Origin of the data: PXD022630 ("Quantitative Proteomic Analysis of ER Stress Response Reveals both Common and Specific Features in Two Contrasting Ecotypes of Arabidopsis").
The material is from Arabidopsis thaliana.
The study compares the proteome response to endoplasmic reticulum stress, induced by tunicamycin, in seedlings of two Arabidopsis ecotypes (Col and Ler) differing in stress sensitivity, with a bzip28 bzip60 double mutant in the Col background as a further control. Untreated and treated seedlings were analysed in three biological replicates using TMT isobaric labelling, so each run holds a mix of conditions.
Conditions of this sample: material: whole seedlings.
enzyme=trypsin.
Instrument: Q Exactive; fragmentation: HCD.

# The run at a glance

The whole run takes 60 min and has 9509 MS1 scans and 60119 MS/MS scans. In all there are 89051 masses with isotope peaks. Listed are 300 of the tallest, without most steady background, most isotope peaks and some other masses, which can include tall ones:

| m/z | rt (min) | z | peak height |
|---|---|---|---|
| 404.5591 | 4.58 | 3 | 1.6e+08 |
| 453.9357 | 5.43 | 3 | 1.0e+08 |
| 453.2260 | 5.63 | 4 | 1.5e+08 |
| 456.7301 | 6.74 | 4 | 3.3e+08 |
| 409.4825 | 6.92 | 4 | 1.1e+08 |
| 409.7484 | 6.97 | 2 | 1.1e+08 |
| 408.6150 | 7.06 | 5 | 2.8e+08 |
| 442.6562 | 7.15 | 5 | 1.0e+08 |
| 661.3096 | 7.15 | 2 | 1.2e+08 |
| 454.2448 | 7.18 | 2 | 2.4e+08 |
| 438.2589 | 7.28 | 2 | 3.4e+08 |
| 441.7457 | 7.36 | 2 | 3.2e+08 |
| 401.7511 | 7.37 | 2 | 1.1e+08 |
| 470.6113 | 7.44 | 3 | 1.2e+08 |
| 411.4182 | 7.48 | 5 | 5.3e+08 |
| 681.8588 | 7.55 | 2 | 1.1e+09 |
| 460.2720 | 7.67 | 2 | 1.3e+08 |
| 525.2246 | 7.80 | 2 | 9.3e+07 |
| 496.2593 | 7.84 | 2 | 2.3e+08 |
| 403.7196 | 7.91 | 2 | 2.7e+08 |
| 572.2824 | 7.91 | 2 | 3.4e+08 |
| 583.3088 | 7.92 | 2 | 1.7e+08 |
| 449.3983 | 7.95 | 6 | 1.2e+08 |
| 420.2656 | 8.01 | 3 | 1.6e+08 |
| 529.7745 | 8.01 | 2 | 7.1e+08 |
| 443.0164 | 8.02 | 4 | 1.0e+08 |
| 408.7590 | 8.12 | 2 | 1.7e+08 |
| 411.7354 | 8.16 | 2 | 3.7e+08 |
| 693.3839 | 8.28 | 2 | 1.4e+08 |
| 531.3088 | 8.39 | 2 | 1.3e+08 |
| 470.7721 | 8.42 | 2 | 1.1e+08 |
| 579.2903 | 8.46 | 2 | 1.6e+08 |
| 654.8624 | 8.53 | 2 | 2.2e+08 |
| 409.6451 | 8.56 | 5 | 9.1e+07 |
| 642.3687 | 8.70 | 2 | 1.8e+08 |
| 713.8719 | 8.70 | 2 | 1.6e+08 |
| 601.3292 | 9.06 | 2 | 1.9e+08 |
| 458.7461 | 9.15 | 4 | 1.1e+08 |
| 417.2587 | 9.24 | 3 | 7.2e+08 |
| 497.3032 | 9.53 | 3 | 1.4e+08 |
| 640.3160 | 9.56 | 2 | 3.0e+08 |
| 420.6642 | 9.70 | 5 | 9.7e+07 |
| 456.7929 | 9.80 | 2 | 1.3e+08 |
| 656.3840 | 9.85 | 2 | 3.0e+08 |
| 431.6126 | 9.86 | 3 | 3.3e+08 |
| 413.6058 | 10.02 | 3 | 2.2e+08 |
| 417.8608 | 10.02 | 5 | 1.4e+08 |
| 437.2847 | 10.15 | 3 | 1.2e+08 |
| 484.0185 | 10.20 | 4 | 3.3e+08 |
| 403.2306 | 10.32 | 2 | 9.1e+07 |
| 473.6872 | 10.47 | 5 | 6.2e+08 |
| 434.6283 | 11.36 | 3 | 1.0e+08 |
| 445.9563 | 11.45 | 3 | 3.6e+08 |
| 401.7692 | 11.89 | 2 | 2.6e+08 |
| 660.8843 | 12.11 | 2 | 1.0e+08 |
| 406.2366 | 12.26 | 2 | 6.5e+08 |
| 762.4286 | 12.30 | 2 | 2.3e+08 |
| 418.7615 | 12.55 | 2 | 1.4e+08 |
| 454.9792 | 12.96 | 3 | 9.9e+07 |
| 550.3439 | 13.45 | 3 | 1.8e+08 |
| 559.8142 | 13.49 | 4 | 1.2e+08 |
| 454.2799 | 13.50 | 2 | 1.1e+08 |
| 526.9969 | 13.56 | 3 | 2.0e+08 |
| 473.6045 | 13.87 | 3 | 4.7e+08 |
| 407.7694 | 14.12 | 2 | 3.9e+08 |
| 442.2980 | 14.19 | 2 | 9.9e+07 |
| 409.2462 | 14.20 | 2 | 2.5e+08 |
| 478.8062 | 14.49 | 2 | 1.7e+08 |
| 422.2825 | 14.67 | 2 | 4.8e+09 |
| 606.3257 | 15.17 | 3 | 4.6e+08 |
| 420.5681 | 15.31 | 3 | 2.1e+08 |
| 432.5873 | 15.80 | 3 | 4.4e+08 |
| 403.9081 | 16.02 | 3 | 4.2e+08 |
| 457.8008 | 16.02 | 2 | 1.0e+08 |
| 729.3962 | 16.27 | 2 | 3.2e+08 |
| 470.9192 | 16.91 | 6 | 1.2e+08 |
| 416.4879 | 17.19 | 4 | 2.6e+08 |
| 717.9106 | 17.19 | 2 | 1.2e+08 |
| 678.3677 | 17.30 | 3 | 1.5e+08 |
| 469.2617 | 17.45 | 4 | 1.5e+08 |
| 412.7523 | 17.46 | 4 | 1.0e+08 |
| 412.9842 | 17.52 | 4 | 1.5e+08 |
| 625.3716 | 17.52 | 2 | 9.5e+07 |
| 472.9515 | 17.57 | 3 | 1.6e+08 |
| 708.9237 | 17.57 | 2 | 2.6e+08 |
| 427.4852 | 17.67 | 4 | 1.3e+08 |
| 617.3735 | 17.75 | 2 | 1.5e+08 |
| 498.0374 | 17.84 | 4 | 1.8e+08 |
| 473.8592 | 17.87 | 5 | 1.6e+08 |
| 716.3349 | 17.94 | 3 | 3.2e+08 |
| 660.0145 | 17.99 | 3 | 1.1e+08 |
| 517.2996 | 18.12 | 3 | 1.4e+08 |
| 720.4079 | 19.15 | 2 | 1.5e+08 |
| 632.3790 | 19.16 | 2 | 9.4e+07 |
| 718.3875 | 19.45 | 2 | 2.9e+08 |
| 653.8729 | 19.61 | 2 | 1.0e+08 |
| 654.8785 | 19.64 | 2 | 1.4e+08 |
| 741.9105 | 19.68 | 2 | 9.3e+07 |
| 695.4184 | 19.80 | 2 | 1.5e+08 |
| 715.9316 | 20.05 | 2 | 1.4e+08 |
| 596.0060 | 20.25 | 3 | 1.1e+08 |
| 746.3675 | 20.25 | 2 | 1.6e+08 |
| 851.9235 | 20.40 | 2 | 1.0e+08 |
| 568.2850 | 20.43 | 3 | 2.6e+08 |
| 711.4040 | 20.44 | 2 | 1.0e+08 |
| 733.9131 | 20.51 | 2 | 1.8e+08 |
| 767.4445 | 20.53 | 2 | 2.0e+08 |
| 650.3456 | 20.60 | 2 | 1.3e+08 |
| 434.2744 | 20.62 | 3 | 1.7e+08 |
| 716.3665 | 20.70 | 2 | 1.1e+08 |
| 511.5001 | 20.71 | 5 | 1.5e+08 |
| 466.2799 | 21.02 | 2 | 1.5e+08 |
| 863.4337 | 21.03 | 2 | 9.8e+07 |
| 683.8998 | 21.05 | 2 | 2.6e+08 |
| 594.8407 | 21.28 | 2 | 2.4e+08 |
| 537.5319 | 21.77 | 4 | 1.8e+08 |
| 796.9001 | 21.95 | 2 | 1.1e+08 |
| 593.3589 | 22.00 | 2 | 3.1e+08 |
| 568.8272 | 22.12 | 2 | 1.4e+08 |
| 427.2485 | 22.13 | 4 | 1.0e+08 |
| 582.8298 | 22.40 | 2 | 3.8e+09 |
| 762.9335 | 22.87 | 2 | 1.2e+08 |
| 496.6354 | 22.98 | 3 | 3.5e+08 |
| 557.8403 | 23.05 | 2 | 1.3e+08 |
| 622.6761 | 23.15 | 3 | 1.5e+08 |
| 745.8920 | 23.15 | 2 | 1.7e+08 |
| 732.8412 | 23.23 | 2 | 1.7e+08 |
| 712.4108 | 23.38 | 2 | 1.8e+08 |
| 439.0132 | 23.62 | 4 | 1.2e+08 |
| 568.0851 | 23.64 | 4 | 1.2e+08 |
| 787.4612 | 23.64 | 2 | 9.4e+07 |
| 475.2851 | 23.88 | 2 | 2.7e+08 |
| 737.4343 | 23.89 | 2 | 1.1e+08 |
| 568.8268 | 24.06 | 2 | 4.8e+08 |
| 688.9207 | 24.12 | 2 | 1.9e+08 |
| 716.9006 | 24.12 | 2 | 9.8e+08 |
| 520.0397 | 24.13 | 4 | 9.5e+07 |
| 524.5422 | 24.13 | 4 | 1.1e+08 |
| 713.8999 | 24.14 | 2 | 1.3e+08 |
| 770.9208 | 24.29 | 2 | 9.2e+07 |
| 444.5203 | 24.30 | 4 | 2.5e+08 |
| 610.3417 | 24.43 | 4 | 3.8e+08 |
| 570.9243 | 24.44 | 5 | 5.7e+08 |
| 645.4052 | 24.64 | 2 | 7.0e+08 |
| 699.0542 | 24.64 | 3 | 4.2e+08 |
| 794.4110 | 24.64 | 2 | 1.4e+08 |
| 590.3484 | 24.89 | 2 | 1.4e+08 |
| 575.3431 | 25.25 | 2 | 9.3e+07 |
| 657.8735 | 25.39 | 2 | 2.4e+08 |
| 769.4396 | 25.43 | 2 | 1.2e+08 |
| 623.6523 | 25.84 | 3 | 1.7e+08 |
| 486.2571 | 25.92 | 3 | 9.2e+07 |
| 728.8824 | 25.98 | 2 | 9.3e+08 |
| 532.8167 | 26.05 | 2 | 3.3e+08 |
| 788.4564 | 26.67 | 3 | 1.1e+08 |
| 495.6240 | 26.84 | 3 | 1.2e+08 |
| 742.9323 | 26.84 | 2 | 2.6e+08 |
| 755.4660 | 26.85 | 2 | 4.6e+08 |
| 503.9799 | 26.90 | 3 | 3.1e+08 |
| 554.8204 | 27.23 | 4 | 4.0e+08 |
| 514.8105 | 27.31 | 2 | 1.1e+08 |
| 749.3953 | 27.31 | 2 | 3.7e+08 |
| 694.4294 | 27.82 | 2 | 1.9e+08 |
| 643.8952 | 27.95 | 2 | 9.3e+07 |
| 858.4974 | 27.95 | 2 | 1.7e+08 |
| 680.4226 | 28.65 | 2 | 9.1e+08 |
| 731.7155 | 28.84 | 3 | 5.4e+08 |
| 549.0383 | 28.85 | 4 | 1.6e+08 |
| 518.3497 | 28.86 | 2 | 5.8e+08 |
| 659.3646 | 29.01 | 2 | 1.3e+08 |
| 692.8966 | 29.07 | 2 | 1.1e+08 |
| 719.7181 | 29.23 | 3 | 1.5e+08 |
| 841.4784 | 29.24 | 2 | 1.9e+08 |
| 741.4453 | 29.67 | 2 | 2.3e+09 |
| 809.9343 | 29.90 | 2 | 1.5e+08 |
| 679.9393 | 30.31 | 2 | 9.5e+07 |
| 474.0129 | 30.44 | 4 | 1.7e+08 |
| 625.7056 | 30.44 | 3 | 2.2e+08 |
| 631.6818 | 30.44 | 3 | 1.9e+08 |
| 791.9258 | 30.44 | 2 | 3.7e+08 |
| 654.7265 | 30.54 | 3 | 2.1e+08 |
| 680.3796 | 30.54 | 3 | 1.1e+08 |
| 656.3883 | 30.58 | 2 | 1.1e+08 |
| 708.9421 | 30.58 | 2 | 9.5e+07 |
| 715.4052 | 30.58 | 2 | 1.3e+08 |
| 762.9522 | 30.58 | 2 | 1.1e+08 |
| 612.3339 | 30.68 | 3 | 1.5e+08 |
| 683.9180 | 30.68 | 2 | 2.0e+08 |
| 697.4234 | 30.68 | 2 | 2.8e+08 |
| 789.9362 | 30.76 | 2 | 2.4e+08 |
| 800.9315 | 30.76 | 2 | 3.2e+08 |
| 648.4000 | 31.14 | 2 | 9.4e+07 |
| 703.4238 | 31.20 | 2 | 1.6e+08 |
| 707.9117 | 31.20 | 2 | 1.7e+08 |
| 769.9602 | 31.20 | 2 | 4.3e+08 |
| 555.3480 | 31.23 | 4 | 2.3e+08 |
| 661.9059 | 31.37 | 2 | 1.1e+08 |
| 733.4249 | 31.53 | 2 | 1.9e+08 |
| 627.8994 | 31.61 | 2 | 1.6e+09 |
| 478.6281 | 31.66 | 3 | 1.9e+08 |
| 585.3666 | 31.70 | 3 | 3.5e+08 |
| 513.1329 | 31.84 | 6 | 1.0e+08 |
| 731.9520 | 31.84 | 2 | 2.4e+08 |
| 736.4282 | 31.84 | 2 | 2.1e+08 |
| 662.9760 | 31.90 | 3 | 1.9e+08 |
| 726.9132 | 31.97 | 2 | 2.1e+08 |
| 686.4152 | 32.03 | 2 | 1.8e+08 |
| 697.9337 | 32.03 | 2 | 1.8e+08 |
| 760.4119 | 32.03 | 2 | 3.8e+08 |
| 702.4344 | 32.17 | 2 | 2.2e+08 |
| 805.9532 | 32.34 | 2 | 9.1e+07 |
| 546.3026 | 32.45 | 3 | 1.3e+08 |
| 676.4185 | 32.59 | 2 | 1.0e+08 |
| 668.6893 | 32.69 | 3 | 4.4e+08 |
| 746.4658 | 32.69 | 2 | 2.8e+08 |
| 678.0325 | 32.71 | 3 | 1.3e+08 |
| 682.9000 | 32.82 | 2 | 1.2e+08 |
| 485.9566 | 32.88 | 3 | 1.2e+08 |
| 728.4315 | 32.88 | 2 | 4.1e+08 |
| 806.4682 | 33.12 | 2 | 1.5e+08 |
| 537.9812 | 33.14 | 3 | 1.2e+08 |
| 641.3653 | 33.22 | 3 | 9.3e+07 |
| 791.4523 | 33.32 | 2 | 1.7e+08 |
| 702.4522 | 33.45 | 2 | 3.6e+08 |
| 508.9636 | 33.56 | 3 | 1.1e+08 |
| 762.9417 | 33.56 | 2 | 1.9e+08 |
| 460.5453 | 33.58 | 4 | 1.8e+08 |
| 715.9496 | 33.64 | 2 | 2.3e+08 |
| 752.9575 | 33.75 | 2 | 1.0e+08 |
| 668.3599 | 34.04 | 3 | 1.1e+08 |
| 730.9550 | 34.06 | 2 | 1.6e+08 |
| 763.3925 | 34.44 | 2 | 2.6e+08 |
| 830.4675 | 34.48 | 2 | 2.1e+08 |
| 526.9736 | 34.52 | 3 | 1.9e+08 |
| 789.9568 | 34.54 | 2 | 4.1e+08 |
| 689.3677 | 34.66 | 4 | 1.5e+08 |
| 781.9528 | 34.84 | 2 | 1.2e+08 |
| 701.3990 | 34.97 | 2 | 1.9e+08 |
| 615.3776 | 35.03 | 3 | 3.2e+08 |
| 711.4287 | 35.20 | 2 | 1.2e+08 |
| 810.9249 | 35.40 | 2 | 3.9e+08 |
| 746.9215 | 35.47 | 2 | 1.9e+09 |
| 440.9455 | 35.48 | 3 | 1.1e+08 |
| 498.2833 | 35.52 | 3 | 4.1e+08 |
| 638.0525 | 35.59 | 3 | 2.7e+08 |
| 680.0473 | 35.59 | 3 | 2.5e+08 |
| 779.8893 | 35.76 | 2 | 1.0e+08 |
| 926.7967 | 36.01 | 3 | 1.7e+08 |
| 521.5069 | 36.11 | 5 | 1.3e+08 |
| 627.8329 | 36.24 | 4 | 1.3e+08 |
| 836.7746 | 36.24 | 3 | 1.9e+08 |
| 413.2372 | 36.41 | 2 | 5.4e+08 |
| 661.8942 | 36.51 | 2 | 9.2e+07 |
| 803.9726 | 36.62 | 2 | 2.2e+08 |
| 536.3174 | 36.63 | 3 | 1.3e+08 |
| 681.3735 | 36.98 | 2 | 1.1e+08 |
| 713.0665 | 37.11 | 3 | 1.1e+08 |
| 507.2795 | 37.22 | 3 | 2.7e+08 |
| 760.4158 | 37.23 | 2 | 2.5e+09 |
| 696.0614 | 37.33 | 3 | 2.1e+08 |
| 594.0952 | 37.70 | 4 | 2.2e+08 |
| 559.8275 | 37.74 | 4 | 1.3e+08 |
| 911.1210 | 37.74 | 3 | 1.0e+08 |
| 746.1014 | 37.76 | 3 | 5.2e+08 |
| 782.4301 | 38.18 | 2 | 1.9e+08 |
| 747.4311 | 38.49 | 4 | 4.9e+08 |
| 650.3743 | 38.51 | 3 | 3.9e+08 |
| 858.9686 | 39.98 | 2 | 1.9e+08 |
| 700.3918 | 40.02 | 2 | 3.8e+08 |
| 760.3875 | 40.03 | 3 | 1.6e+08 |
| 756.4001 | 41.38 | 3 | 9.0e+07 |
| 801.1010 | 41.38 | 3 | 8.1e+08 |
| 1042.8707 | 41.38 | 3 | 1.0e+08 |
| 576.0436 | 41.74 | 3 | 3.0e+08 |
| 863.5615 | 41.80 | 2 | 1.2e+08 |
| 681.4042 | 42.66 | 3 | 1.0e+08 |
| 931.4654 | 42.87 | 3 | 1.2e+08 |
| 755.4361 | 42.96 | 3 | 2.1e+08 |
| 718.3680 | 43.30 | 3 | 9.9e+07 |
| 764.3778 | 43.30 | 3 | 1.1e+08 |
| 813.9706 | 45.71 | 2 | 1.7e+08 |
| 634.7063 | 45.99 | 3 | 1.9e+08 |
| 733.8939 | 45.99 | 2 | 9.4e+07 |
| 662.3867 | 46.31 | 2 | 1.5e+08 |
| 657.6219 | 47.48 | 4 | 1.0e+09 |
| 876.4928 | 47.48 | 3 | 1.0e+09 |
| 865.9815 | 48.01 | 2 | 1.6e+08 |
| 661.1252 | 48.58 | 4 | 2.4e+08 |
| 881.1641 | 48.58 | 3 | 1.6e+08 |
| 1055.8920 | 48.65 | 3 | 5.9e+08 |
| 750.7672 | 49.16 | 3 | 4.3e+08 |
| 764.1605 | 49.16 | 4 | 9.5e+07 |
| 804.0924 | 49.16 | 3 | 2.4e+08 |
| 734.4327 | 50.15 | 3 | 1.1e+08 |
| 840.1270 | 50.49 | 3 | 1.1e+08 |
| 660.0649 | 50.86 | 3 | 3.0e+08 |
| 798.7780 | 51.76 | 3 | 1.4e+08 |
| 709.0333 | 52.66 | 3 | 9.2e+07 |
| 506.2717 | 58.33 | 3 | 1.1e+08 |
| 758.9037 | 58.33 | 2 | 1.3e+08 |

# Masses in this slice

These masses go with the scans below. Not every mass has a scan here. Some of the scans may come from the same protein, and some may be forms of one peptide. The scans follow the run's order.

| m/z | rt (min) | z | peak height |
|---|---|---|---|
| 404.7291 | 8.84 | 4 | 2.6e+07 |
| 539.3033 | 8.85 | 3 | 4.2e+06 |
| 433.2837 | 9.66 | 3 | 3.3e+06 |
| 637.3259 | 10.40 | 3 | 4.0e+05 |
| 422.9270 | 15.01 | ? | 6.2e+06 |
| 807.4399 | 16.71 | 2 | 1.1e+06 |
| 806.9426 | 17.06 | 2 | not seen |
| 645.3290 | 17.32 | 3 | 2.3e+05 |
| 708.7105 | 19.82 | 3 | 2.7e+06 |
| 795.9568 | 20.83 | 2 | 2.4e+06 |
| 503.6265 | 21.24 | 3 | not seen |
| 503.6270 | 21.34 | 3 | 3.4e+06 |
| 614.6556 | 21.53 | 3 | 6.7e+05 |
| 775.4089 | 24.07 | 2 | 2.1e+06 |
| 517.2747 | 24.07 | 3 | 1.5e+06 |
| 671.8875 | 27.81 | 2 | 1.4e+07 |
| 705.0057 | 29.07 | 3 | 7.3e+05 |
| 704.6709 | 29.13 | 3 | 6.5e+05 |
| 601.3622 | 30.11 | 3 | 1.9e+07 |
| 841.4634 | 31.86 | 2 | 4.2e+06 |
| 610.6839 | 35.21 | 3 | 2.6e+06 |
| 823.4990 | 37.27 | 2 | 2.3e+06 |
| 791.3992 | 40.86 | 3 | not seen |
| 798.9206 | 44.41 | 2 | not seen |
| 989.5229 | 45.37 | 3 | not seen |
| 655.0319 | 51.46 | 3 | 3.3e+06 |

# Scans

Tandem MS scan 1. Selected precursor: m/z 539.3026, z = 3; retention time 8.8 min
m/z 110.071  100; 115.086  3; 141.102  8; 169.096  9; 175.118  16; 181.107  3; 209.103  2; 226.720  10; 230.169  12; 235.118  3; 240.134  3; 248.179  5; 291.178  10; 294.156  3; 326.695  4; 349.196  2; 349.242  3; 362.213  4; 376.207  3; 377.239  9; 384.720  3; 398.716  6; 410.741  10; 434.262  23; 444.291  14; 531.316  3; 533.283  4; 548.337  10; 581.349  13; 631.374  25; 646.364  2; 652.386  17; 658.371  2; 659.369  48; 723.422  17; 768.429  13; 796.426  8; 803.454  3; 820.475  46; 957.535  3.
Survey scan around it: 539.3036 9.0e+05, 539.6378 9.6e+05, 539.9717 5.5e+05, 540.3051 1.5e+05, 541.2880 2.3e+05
ID: [TMT6plex]-FGPQHPAAHGVLR - 0.99
Fragment annotation: 110.071 H immonium, 141.102 int. PA-CO, 169.096 int. PA, 175.118 y1, 181.107 int. AH-CO, 209.103 int. AH, 230.169 intact tag, 235.118 int. HP, 240.134 int. PAA, 291.178 y5(2+), 294.156 int. HGV, 326.695 y6(2+), 349.242 a1, 362.213 y7(2+), 377.239 b1, 398.716 b5(2+), 410.741 y8(2+), 434.262 b2, 444.291 y4, 531.316 b3, 533.283 int. PAAHGV, 581.349 y5, 631.374 a4, 652.386 y6, 659.369 b4, 723.422 y7, 768.429 a5, 796.426 b5, 803.454 y8-NH3, 820.475 y8, 957.535 y9

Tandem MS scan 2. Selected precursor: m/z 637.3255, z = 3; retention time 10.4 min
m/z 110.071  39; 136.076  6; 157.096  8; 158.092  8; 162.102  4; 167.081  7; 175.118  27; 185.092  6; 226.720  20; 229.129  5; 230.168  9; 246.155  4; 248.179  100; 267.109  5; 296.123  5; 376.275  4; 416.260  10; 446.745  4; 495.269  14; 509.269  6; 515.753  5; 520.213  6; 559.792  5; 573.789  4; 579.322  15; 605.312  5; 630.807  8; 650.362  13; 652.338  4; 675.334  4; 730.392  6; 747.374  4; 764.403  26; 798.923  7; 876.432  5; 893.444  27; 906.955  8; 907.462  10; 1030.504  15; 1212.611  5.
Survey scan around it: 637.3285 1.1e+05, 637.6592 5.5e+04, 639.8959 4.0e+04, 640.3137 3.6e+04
ID: [TMT6plex]-PSEHSIHENAYGLAR - 0.99
Fragment annotation: 110.071 H immonium, 136.076 Y immonium, 158.092 y1-NH3, 175.118 y1, 229.129 y2-NH3, 230.168 intact tag, 246.155 y2, 267.109 int. EH, 416.260 y4, 509.269 b7(2+), 515.753 y9(2+), 573.789 b8(2+), 579.322 y5, 630.807 b9(2+), 650.362 y6, 675.334 y12-H2O(2+), 747.374 y7-NH3, 764.403 y7, 893.444 y8, 1030.504 y9, 1212.611 y11-H2O

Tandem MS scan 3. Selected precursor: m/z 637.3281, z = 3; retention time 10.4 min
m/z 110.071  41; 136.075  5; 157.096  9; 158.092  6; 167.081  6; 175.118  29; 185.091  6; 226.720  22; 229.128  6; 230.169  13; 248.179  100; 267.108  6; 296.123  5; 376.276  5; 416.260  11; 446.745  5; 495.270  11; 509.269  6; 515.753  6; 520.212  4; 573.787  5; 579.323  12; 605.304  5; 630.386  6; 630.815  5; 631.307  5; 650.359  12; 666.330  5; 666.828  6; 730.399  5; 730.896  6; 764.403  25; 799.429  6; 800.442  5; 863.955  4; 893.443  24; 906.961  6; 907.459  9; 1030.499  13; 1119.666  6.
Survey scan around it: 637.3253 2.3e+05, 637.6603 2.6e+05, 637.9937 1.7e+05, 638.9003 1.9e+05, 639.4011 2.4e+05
The same precursor as scan 2 and at about the same time. The peaks in common include that scan's y1, y4, y5, y6, y7, y8, y9 and y9(2+).
ID: [TMT6plex]-PSEHSIHENAYGLAR - 0.99
Fragment annotation: 110.071 H immonium, 136.075 Y immonium, 158.092 y1-NH3, 175.118 y1, 229.128 y2-NH3, 230.169 intact tag, 267.108 int. EH, 416.260 y4, 509.269 b7(2+), 515.753 y9(2+), 573.787 b8(2+), 579.323 y5, 630.815 b9(2+), 631.307 b9(2+)+i, 650.359 y6, 666.330 b10(2+), 666.828 b10(2+)+i, 764.403 y7, 893.443 y8, 1030.499 y9

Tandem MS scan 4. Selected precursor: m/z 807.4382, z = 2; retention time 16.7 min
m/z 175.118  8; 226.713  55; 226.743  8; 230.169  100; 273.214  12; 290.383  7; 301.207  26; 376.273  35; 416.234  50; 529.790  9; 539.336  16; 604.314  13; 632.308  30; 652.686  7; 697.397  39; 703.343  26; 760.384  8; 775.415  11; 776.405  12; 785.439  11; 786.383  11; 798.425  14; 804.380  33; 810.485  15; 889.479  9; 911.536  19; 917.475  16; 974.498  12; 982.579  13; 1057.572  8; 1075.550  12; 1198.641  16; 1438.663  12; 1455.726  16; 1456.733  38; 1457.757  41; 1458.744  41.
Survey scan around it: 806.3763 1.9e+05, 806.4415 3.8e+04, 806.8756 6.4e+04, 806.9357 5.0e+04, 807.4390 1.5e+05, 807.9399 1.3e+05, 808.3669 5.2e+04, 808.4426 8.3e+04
ID: [TMT6plex]-AN[Deamidated]SEATLGTYK[TMT6plex] - 0.99
Fragment annotation: 230.169 intact tag, 273.214 a1, 301.207 b1, 376.273 y1, 416.234 b2, 539.336 y2, 604.314 a4, 632.308 b4, 697.397 y4, 703.343 b5, 776.405 a6, 786.383 b6-H2O, 798.425 parent-H2O(2+), 804.380 b6, 810.485 y5, 889.479 a7, 911.536 y6, 917.475 b7, 974.498 b8, 982.579 y7, 1075.550 b9, 1198.641 y9

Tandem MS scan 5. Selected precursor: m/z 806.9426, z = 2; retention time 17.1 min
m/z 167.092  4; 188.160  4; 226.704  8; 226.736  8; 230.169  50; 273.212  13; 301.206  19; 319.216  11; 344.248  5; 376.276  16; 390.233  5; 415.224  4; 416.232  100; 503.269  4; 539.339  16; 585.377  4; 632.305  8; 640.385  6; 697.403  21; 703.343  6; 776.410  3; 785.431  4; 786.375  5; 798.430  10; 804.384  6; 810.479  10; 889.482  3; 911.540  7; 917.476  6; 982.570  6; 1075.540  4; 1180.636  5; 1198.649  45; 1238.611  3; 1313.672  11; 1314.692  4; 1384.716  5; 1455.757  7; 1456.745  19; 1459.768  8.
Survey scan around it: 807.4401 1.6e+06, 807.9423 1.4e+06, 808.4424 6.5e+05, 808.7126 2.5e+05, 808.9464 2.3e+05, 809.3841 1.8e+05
Against scan 4, this peptide measures about 0.99 Da lighter. Recurring here: scan 4's b1, y1, y2, y4, y5, y6, y7 and y9.
ID: [TMT6plex]-ANSEATLGTYK[TMT6plex] - 0.90
Fragment annotation: 230.169 intact tag, 273.212 a1, 301.206 b1, 376.276 y1, 415.224 int. EATL, 539.339 y2, 640.385 y3, 697.403 y4, 786.375 b6-NH3, 798.430 parent-NH3(2+), 810.479 y5, 911.540 y6, 982.570 y7, 1180.636 y9-H2O, 1198.649 y9

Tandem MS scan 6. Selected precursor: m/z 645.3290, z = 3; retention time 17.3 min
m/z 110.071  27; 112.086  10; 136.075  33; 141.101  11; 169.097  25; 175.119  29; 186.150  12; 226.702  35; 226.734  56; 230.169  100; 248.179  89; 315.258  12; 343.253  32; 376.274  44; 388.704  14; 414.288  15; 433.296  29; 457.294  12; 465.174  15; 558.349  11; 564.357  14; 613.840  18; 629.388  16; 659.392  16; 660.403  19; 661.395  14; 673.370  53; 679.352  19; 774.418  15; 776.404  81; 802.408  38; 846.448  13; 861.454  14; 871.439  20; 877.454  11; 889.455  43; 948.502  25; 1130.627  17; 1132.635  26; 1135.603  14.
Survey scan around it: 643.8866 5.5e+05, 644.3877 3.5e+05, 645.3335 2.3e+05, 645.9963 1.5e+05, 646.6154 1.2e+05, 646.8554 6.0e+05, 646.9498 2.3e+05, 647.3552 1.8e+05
ID: [TMT6plex]-LNTDESPATPGQYGVR - 0.99
Fragment annotation: 112.086 R-NH3 immonium, 136.075 Y immonium, 175.119 y1, 230.169 intact tag, 315.258 a1, 343.253 b1, 388.704 y7(2+), 457.294 b2, 558.349 b3, 673.370 b4, 679.352 y6, 774.418 a5, 776.404 y7, 802.408 b5, 861.454 a6, 871.439 b6-H2O, 877.454 y8, 889.455 b6, 948.502 y9

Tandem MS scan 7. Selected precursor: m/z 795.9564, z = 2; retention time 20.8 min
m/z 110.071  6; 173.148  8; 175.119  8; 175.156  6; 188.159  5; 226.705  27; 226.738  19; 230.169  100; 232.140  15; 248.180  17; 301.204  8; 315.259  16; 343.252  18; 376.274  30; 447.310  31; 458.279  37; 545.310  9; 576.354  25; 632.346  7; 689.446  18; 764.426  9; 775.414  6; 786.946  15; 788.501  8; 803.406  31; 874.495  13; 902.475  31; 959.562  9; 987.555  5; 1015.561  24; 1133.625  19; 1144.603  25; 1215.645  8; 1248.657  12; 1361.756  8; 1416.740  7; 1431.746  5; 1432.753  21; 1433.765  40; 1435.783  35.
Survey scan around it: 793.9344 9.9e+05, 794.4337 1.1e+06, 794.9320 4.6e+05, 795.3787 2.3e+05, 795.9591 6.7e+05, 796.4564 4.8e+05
ID: [TMT6plex]-LDSSGNVIEAK[TMT6plex] - 0.99
Fragment annotation: 230.169 intact tag, 315.259 a1, 343.252 b1, 376.274 y1, 447.310 y2, 458.279 b2, 545.310 b3, 576.354 y3, 632.346 b4, 689.446 y4, 775.414 a6, 786.946 parent-H2O(2+), 788.501 y5, 803.406 b6, 902.475 b7, 959.562 y7, 987.555 a8, 1015.561 b8, 1133.625 y9, 1144.603 b9, 1215.645 b10, 1248.657 y10

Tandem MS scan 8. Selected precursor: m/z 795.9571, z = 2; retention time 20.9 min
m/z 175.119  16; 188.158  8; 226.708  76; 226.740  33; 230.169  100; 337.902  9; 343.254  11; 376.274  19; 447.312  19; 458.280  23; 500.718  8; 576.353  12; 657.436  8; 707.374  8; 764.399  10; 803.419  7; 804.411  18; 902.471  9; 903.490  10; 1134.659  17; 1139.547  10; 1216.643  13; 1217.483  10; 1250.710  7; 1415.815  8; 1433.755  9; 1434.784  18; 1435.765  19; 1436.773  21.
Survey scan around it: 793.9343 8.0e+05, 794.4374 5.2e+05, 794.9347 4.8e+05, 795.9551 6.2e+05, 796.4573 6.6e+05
The same precursor as scan 7 and at about the same time. The peaks in common include that scan's b1, b2, b7, y1, y2 and y3.
ID: [TMT6plex]-LDSSGNVIEAK[TMT6plex] - 0.99
Fragment annotation: 230.169 intact tag, 343.254 b1, 376.274 y1, 447.312 y2, 458.280 b2, 576.353 y3, 902.471 b7, 903.490 b7+i

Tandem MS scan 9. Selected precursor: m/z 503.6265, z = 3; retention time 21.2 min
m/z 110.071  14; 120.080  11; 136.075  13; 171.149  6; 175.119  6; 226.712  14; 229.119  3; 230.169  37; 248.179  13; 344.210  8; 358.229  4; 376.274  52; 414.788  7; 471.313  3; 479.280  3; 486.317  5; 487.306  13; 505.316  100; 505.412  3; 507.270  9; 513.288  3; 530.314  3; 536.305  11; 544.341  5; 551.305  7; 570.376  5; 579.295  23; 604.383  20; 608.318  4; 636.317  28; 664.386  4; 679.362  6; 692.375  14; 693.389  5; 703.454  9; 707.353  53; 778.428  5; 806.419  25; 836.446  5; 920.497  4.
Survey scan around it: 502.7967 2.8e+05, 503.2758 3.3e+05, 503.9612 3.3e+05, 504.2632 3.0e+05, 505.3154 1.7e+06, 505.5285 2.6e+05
ID: [TMT6plex]-NYEAVVVEK[TMT6plex] - 0.99
Fragment annotation: 136.075 Y immonium, 229.119 int. VE, 230.169 intact tag, 344.210 b1, 376.274 y1, 479.280 a2, 487.306 y2-H2O, 505.316 y2, 507.270 b2, 604.383 y3, 608.318 a3, 636.317 b3, 679.362 a4, 703.454 y4, 707.353 b4, 778.428 a5, 806.419 b5

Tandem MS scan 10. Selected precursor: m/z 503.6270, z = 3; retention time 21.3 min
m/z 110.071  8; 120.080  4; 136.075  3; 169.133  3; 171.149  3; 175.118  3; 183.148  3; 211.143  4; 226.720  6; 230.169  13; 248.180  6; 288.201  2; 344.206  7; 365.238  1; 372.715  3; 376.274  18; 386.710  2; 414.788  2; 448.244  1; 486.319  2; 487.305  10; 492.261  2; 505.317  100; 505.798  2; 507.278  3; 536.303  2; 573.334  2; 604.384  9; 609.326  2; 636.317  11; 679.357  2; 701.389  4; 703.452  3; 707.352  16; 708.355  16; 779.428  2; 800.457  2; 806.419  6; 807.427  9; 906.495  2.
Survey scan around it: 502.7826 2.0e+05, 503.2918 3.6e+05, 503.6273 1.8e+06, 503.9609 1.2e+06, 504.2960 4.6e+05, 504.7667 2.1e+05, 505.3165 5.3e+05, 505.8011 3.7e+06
Same precursor as scan 9 and at about the same time. The peaks in common include that scan's b2, b3, b4, b5, y1, y2, y3 and y4.
ID: [TMT6plex]-NYEAVVVEK[TMT6plex] - 0.99
Fragment annotation: 136.075 Y immonium, 230.169 intact tag, 376.274 y1, 487.305 y2-H2O, 505.317 y2, 507.278 b2, 604.384 y3, 636.317 b3, 679.357 a4, 703.452 y4, 707.352 b4, 806.419 b5

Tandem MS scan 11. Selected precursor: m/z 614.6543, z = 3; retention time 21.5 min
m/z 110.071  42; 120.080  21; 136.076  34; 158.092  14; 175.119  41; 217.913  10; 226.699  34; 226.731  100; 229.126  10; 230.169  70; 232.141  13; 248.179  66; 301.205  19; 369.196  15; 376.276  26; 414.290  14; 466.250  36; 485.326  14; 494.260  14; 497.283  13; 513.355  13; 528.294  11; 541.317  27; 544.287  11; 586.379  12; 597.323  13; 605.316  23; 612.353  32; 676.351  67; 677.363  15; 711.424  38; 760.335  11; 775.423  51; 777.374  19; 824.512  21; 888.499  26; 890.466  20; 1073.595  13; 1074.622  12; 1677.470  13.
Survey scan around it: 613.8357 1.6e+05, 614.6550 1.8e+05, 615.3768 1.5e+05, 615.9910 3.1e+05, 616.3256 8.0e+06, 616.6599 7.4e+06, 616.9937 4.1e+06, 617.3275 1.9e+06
ID: [TMT6plex]-M[Oxidation]LDAVLLNM[Oxidation]NPHGR - 0.98
Fragment annotation: 110.071 H immonium, 158.092 y1-NH3, 175.119 y1, 230.169 intact tag, 232.141 y2, 369.196 y3, 466.250 y4, 541.317 b3-CH4SO, 605.316 b3, 612.353 b4-CH4SO, 676.351 b4, 677.363 b4+i, 711.424 b5-CH4SO, 775.423 b5, 777.374 y7-CH4SO, 824.512 b6-CH4SO, 888.499 b6, 890.466 y8-CH4SO

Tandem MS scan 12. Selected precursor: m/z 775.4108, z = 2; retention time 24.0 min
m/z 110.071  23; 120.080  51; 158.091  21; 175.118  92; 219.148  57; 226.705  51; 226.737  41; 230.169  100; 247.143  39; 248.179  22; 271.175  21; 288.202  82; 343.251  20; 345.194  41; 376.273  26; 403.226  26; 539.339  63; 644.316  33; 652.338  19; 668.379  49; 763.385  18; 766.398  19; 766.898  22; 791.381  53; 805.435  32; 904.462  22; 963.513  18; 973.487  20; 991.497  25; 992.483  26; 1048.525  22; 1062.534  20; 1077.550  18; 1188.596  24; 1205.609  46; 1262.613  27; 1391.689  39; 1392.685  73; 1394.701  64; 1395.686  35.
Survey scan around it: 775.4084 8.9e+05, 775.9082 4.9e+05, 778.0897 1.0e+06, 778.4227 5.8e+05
ID: [TMT6plex]-DQNGFISAAELR - 0.99
Fragment annotation: 120.080 F immonium, 158.091 y1-NH3, 175.118 y1, 230.169 intact tag, 271.175 y2-NH3, 288.202 y2, 345.194 b1, 644.316 b4, 763.385 a5, 766.398 parent-H2O(2+), 766.898 parent-NH3(2+), 791.381 b5, 904.462 b6, 963.513 y9, 973.487 b7-H2O, 991.497 b7, 1062.534 b8, 1077.550 y10, 1188.596 y11-NH3, 1205.609 y11, 1262.613 b10

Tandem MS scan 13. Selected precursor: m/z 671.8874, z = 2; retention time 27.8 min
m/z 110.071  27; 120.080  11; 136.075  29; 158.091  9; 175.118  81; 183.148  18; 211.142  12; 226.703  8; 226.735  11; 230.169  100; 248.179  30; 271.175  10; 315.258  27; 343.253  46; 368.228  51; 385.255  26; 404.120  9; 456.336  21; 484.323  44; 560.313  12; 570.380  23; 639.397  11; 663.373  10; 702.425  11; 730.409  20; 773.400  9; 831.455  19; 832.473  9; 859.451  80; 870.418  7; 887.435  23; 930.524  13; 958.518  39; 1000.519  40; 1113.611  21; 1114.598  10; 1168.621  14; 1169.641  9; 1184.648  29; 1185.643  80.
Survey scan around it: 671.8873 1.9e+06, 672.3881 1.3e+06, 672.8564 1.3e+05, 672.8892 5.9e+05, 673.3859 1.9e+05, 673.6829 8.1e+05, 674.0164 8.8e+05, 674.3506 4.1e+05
ID: [TMT6plex]-LLNC[Carbamidomethyl]EVPLR - 0.99
Fragment annotation: 158.091 y1-NH3, 175.118 y1, 183.148 int. PL-CO, 211.142 int. PL, 230.169 intact tag, 271.175 y2-NH3, 315.258 a1, 343.253 b1, 368.228 y3-NH3, 385.255 y3, 404.120 int. NC[Carbamidomethyl]E, 456.336 b2, 484.323 y4, 570.380 b3, 663.373 parent-NH3(2+), 730.409 b4, 773.400 y6, 831.455 a5, 832.473 a5+i, 859.451 b5, 887.435 y7, 930.524 a6, 958.518 b6, 1000.519 y8

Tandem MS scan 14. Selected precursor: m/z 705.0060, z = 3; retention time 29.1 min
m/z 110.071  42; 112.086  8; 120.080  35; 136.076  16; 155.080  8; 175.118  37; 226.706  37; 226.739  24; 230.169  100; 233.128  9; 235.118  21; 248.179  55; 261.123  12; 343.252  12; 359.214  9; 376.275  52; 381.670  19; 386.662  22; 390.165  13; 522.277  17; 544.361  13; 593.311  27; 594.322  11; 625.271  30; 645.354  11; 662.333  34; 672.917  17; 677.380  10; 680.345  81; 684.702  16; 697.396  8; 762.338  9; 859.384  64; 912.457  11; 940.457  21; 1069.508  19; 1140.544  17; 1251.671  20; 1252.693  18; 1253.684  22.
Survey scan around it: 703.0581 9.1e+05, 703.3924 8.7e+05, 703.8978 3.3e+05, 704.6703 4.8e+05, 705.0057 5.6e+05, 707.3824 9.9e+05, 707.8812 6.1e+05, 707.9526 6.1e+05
ID: [TMT6plex]-EYASPYEALPHGFMDR picked at isotope +1 - 0.99
Fragment annotation: 110.071 H immonium, 112.086 R-NH3 immonium, 120.080 F immonium, 136.076 Y immonium, 175.118 y1, 230.169 intact tag, 233.128 int. PY-CO, 235.118 int. PH, 261.123 int. PY, 359.214 b1, 381.670 y6(2+), 390.165 int. PYE, 522.277 b2, 593.311 b3, 594.322 b3+i, 625.271 y5, 662.333 b4-H2O, 680.345 b4, 762.338 y6, 859.384 y7, 912.457 a6, 940.457 b6, 1069.508 b7, 1140.544 b8

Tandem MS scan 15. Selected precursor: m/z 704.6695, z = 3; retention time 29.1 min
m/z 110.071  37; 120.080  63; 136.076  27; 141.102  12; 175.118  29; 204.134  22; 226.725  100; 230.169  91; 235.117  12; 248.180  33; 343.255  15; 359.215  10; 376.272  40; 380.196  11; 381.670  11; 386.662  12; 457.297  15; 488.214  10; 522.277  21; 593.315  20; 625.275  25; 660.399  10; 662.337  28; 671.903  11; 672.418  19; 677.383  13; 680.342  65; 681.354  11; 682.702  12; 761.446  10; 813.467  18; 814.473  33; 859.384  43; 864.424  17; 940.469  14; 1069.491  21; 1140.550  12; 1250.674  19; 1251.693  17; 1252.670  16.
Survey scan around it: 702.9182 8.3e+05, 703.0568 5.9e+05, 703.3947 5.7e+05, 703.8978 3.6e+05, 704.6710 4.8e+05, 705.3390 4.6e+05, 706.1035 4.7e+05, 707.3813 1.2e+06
ID: [TMT6plex]-EYASPYEALPHGFMDR - 0.99
Fragment annotation: 110.071 H immonium, 120.080 F immonium, 136.076 Y immonium, 175.118 y1, 230.169 intact tag, 235.117 int. PH, 359.215 b1, 381.670 y6(2+), 522.277 b2, 593.315 b3, 625.275 y5, 662.337 b4-H2O, 680.342 b4, 681.354 b4+i, 859.384 y7, 940.469 b6, 1069.491 b7, 1140.550 b8

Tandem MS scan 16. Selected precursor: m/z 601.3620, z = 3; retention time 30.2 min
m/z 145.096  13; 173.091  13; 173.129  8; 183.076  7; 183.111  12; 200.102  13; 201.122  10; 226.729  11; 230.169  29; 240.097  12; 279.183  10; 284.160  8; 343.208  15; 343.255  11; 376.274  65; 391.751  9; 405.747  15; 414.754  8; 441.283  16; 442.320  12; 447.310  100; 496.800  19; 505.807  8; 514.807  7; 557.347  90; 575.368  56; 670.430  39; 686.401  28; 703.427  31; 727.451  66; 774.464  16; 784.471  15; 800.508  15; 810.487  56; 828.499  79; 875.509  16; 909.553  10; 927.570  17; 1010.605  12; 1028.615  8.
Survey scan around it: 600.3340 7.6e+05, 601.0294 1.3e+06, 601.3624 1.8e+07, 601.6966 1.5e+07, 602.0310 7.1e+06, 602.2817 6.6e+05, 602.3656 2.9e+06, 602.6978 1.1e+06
ID: [TMT6plex]-LVDIGTVTAQQAK[TMT6plex] - 0.99
Fragment annotation: 145.096 int. TA-CO, 173.091 int. TA, 173.129 int. TV-CO, 183.111 int. TV-H2O, 200.102 int. AQ, 201.122 int. TV, 230.169 intact tag, 343.255 b1, 376.274 y1, 442.320 b2, 447.310 y2, 557.347 b3, 575.368 y3, 670.430 b4, 686.401 y4-NH3, 703.427 y4, 727.451 b5, 774.464 y5, 800.508 a6, 810.487 b6-H2O, 828.499 b6, 875.509 y6, 909.553 b7-H2O, 927.570 b7, 1010.605 b8-H2O, 1028.615 b8

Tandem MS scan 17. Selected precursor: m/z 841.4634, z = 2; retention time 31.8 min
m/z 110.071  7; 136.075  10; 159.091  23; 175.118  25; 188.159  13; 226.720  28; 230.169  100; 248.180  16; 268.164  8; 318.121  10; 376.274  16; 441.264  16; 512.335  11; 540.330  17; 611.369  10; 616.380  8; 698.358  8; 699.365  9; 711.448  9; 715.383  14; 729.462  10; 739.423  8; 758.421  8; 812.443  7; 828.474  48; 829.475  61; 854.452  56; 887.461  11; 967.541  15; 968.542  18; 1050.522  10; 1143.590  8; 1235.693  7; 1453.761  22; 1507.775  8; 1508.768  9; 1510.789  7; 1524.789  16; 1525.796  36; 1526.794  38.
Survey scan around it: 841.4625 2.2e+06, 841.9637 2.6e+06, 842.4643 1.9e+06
ID: [TMT6plex]-PGGVAQDLPLGLC[Carbamidomethyl]R - 0.99
Fragment annotation: 175.118 y1, 230.169 intact tag, 268.164 int. PLG, 318.121 y2-NH3, 441.264 b3, 512.335 a4, 540.330 b4, 611.369 b5, 698.358 y6-NH3, 715.383 y6, 739.423 b6, 828.474 y7, 854.452 b7, 967.541 b8, 968.542 b8+i

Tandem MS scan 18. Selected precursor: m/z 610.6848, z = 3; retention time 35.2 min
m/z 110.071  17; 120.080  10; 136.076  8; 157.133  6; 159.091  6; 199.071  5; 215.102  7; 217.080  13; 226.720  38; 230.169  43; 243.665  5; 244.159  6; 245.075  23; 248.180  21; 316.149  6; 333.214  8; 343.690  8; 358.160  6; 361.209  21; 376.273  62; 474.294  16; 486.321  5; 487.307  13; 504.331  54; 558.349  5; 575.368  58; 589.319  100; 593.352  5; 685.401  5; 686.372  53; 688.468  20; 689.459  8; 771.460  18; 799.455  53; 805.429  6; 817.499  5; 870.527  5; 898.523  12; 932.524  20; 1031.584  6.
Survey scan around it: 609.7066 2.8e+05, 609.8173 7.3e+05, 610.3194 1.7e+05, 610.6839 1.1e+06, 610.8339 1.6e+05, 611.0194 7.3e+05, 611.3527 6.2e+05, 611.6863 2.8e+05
ID: [TMT6plex]-MIDPIVN[Deamidated]ELAQK[TMT6plex] - 0.98
Fragment annotation: 215.102 int. VN[Deamidated], 217.080 int. N[Deamidated]E-CO, 230.169 intact tag, 244.159 y2-NH3(2+), 245.075 int. N[Deamidated]E, 333.214 a1, 358.160 int. N[Deamidated]EL, 361.209 b1, 376.273 y1, 474.294 b2, 486.321 y2-H2O, 487.307 y2-NH3, 504.331 y2, 558.349 y3-NH3, 575.368 y3, 589.319 b3, 686.372 b4, 771.460 a5, 799.455 b5, 817.499 y5, 870.527 a6, 898.523 b6, 932.524 y6, 1031.584 y7

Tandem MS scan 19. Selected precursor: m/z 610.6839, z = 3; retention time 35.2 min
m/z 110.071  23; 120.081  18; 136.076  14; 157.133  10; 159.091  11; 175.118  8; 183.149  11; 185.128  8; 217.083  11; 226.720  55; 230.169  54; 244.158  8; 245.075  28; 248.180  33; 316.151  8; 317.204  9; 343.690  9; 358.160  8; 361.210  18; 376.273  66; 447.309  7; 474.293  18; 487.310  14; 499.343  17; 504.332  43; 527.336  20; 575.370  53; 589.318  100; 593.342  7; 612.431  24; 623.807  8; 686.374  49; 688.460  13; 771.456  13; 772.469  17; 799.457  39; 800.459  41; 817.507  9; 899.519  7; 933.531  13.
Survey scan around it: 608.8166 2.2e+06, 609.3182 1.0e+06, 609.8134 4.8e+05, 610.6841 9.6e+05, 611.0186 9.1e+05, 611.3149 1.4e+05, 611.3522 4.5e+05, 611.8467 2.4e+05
Same precursor as scan 18 and at about the same time. Shared peaks include scan 18's b2, b3, b4, b5, y1, y2, y3 and y5.
ID: [TMT6plex]-MIDPIVN[Deamidated]ELAQK[TMT6plex] - 0.90
Fragment annotation: 157.133 int. LA-CO, 185.128 int. LA, 217.083 int. N[Deamidated]E-CO, 230.169 intact tag, 244.158 y2-NH3(2+), 245.075 int. N[Deamidated]E, 358.160 int. N[Deamidated]EL, 361.210 b1, 376.273 y1, 474.293 b2, 487.310 y2-NH3, 504.332 y2, 575.370 y3, 589.318 b3, 686.374 b4, 688.460 y4, 771.456 a5, 799.457 b5, 800.459 y5-NH3, 817.507 y5

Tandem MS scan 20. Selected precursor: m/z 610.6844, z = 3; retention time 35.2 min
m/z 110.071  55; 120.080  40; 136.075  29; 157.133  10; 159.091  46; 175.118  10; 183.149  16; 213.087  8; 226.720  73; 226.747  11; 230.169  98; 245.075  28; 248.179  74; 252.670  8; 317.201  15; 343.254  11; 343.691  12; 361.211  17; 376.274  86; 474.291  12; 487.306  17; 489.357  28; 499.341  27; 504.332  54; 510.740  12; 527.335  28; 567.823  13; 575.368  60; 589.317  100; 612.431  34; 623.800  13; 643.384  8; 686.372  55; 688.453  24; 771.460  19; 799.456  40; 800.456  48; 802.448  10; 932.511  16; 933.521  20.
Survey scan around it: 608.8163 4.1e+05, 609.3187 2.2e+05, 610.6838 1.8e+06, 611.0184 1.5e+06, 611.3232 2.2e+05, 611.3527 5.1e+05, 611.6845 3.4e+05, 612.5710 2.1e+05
Same precursor as scan 18 and at about the same time. Recurring here: that scan's b1, b2, b3, b4, b5, y1, y2 and y3.
ID: [TMT6plex]-MIDPIVN[Deamidated]ELAQK[TMT6plex] - 0.90
Fragment annotation: 213.087 int. DP, 230.169 intact tag, 245.075 int. N[Deamidated]E, 252.670 y2(2+), 361.211 b1, 376.274 y1, 474.291 b2, 487.306 y2-NH3, 504.332 y2, 575.368 y3, 589.317 b3, 686.372 b4, 688.453 y4, 771.460 a5, 799.456 b5

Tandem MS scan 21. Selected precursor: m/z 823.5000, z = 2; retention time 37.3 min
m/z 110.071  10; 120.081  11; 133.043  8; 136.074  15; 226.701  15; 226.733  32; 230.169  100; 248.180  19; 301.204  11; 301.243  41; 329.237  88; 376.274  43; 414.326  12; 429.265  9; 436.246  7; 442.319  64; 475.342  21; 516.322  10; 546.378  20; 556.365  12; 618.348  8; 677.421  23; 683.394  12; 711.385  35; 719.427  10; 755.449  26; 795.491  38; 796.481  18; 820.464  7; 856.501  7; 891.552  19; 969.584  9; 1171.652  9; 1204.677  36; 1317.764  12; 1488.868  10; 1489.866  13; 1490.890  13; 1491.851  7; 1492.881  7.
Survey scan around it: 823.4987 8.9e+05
ID: [TMT6plex]-VLPTDTIMAVK[TMT6plex] - 0.99
Fragment annotation: 230.169 intact tag, 301.243 a1, 329.237 b1, 376.274 y1, 414.326 a2, 442.319 b2, 475.342 y2, 546.378 y3, 677.421 y4, 755.449 b5, 856.501 b6, 891.552 y6, 969.584 b7, 1171.652 b9, 1204.677 y9, 1317.764 y10

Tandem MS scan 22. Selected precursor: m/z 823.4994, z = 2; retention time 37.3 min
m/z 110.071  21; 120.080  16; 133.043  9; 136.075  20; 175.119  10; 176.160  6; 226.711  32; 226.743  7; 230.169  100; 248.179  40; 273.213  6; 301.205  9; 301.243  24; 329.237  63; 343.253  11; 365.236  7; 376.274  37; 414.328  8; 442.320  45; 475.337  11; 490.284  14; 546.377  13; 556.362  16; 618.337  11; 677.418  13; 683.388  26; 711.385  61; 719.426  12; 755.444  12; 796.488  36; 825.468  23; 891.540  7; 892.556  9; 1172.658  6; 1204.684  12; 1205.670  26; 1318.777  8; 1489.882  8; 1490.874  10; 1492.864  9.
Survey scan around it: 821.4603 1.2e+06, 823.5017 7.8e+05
Same precursor as scan 21 and at about the same time. Shared peaks include scan 21's b2, b5, y1, y2, y3, y4, y6 and y9.
ID: [TMT6plex]-VLPTDTIMAVK[TMT6plex] - 0.99
Fragment annotation: 230.169 intact tag, 301.243 a1, 329.237 b1, 376.274 y1, 414.328 a2, 442.320 b2, 475.337 y2, 546.377 y3, 677.418 y4, 755.444 b5, 891.540 y6, 1204.684 y9

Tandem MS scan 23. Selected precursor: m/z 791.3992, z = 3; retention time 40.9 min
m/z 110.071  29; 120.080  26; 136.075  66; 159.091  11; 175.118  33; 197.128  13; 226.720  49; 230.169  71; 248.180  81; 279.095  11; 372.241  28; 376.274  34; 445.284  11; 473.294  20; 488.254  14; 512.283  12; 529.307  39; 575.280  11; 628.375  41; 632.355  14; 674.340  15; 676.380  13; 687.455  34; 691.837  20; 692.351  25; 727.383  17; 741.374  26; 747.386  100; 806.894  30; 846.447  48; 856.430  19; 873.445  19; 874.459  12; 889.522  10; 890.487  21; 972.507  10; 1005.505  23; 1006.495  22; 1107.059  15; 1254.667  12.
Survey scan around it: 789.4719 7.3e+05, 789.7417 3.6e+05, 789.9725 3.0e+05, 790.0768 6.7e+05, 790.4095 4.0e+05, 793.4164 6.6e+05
ID: [TMT6plex]-AAPYDVYDQLDFDVPVGTR picked at isotope +2 - 0.99
Fragment annotation: 120.080 F immonium, 136.075 Y immonium, 175.118 y1, 197.128 int. VP, 230.169 intact tag, 279.095 int. YD, 372.241 b2, 512.283 y5-NH3, 529.307 y5, 628.375 y6, 632.355 b4, 747.386 b5, 846.447 b6, 873.445 y8-NH3, 874.459 y8-NH3+i, 890.487 y8, 1005.505 y9, 1006.495 y9+i

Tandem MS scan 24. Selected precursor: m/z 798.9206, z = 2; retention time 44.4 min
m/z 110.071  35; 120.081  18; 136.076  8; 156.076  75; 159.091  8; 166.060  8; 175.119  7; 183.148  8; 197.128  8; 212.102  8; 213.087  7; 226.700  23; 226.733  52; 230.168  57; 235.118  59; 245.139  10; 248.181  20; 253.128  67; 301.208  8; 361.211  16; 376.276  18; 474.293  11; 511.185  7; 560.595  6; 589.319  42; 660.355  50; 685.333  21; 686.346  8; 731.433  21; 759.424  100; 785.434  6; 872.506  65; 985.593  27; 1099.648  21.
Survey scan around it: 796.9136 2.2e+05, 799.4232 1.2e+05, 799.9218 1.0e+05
ID: [TMT6plex]-MLDAVLLNMNPH - 0.99
Fragment annotation: 110.071 H immonium, 156.076 y1, 212.102 int. NP, 230.168 intact tag, 235.118 y2-H2O, 253.128 y2, 361.211 b1, 474.293 b2, 589.319 b3, 660.355 b4, 731.433 a5, 759.424 b5, 872.506 b6, 985.593 b7

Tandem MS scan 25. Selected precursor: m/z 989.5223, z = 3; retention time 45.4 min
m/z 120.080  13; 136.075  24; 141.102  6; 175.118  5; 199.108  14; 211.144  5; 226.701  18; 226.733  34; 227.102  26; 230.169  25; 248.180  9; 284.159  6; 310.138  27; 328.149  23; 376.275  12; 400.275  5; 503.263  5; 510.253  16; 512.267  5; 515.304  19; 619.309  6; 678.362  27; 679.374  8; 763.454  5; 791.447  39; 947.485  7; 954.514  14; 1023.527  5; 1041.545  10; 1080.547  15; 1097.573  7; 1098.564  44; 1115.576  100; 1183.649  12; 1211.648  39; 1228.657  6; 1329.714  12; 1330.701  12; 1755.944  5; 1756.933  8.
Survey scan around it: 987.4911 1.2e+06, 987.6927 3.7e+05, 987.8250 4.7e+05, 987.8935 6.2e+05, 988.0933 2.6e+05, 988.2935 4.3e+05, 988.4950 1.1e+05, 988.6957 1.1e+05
ID: [TMT6plex]-AVDYLYSGIPETVTIPATNLSGVGSGR - 0.99
Fragment annotation: 136.075 Y immonium, 175.118 y1, 199.108 int. PE-CO, 211.144 int. IP, 227.102 int. PE, 230.169 intact tag, 310.138 int. PET-H2O, 328.149 int. PET, 400.275 b2, 515.304 b3, 619.309 y7, 678.362 b4, 679.374 b4+i, 763.454 a5, 791.447 b5, 947.485 y10, 954.514 b6, 1023.527 b7-H2O, 1041.545 b7, 1080.547 b8-H2O, 1097.573 y12-H2O, 1098.564 b8, 1115.576 y12, 1183.649 a9, 1211.648 b9, 1228.657 y13, 1329.714 y14, 1330.701 y14+i, 1755.944 y18, 1756.933 y18+i

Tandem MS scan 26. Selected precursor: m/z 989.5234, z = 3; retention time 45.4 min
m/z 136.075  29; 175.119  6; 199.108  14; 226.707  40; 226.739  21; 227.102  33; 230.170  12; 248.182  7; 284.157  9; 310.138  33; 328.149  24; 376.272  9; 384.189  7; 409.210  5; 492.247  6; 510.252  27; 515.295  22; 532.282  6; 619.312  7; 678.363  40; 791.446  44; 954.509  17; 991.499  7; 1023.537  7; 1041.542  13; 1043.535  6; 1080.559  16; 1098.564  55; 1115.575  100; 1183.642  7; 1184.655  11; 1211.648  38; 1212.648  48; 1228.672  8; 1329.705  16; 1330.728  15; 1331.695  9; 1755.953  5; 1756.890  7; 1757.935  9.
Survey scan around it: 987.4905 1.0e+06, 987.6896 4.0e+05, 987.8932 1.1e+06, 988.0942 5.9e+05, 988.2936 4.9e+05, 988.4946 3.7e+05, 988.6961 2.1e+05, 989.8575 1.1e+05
Same precursor as scan 25 and at about the same time. The peaks in common include that scan's b6, b7, b8, b9, y1, y7, y12 and y14.
ID: [TMT6plex]-AVDYLYSGIPETVTIPATNLSGVGSGR - 0.99
Fragment annotation: 136.075 Y immonium, 175.119 y1, 199.108 int. PE-CO, 227.102 int. PE, 230.170 intact tag, 310.138 int. PET-H2O, 328.149 int. PET, 384.189 int. PATN, 515.295 b3, 532.282 y6, 619.312 y7, 678.363 b4, 791.446 b5, 954.509 b6, 1023.537 b7-H2O, 1041.542 b7, 1080.559 b8-H2O, 1098.564 b8, 1115.575 y12, 1183.642 a9, 1211.648 b9, 1212.648 b9+i, 1329.705 y14, 1330.728 y14+i

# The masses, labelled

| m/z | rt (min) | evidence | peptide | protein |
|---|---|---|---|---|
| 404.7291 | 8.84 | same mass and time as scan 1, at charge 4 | [TMT6plex]-FGPQHPAAHGVLR | NAD7 |
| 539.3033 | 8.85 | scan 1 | [TMT6plex]-FGPQHPAAHGVLR | NAD7 |
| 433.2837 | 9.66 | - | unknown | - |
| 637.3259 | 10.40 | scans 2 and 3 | [TMT6plex]-PSEHSIHENAYGLAR | FBA8 |
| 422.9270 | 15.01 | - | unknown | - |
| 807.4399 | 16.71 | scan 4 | [TMT6plex]-AN[Deamidated]SEATLGTYK[TMT6plex] | FBA8 |
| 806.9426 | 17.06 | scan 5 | [TMT6plex]-ANSEATLGTYK[TMT6plex] | FBA8 |
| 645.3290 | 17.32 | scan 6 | [TMT6plex]-LNTDESPATPGQYGVR | At1g03680 |
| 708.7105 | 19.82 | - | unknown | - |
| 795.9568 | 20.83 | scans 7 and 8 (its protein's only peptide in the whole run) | [TMT6plex]-LDSSGNVIEAK[TMT6plex] | Endoplasmic reticulum vesicle transporter protein (A0A178WAG4) (rests on one peptide) |
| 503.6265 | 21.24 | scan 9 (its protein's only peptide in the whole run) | [TMT6plex]-NYEAVVVEK[TMT6plex] | CYS4 (rests on one peptide) |
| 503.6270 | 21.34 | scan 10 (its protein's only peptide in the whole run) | [TMT6plex]-NYEAVVVEK[TMT6plex] | CYS4 (rests on one peptide) |
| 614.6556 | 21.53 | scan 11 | [TMT6plex]-M[Oxidation]LDAVLLNM[Oxidation]NPHGR | 2-alkenal reductase [NAD(P)(+)] (Q9LFK2) |
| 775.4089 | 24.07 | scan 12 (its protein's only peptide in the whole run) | [TMT6plex]-DQNGFISAAELR | CAM1 (or a close relative) (rests on one peptide) |
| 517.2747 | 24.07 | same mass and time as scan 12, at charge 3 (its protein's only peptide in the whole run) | [TMT6plex]-DQNGFISAAELR | CAM1 (or a close relative) (rests on one peptide) |
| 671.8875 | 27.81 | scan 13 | [TMT6plex]-LLNC[Carbamidomethyl]EVPLR | NAD7 |
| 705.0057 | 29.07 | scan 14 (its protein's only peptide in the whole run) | [TMT6plex]-EYASPYEALPHGFMDR picked at isotope +1 | Glycosyltransferase (A0A178VWE8) (rests on one peptide) |
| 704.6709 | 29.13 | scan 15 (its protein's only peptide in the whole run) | [TMT6plex]-EYASPYEALPHGFMDR | Glycosyltransferase (A0A178VWE8) (rests on one peptide) |
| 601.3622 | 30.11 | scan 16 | [TMT6plex]-LVDIGTVTAQQAK[TMT6plex] | NAD7 |
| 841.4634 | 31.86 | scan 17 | [TMT6plex]-PGGVAQDLPLGLC[Carbamidomethyl]R | NAD7 |
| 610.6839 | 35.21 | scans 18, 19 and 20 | [TMT6plex]-MIDPIVN[Deamidated]ELAQK[TMT6plex] | At1g03680 |
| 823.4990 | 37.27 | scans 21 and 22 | [TMT6plex]-VLPTDTIMAVK[TMT6plex] | RAD23A |
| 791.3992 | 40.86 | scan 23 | [TMT6plex]-AAPYDVYDQLDFDVPVGTR picked at isotope +2 | NAD7 |
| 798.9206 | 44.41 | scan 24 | [TMT6plex]-MLDAVLLNMNPH | 2-alkenal reductase [NAD(P)(+)] (Q9LFK2) |
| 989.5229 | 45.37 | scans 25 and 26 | [TMT6plex]-AVDYLYSGIPETVTIPATNLSGVGSGR | RAD23A |
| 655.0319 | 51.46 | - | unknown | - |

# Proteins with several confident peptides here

- Scans 1, 13, 16, 17 and 23: 5 peptides of NADH dehydrogenase [ubiquinone] iron-sulfur protein 2 (NAD7, P93306). These scans cover residues 15-27, 89-97, 160-173, 203-215 and 236-254 of its 394 residues.
- Scans 2, 3, 4 and 5: 2 peptides of Fructose-bisphosphate aldolase 8, cytosolic (FBA8, Q9LF98). These scans cover residues 154-168 and 328-338 of its 358 residues.
- Scans 6, 18, 19 and 20: 2 peptides of Thioredoxin M1, chloroplastic (At1g03680, O48737). These scans cover residues 109-120 and 130-145 of its 179 residues.
- Scans 11 and 24: 2 peptides of 2-alkenal reductase [NAD(P)(+)] (F2K13_150, Q9LFK2). These scans cover residues 250-263 of its 358 residues.
- Scans 21, 22, 25 and 26: 2 peptides of Probable ubiquitin receptor RAD23a (RAD23A, Q84L32). These scans cover residues 17-27 and 180-206 of its 368 residues.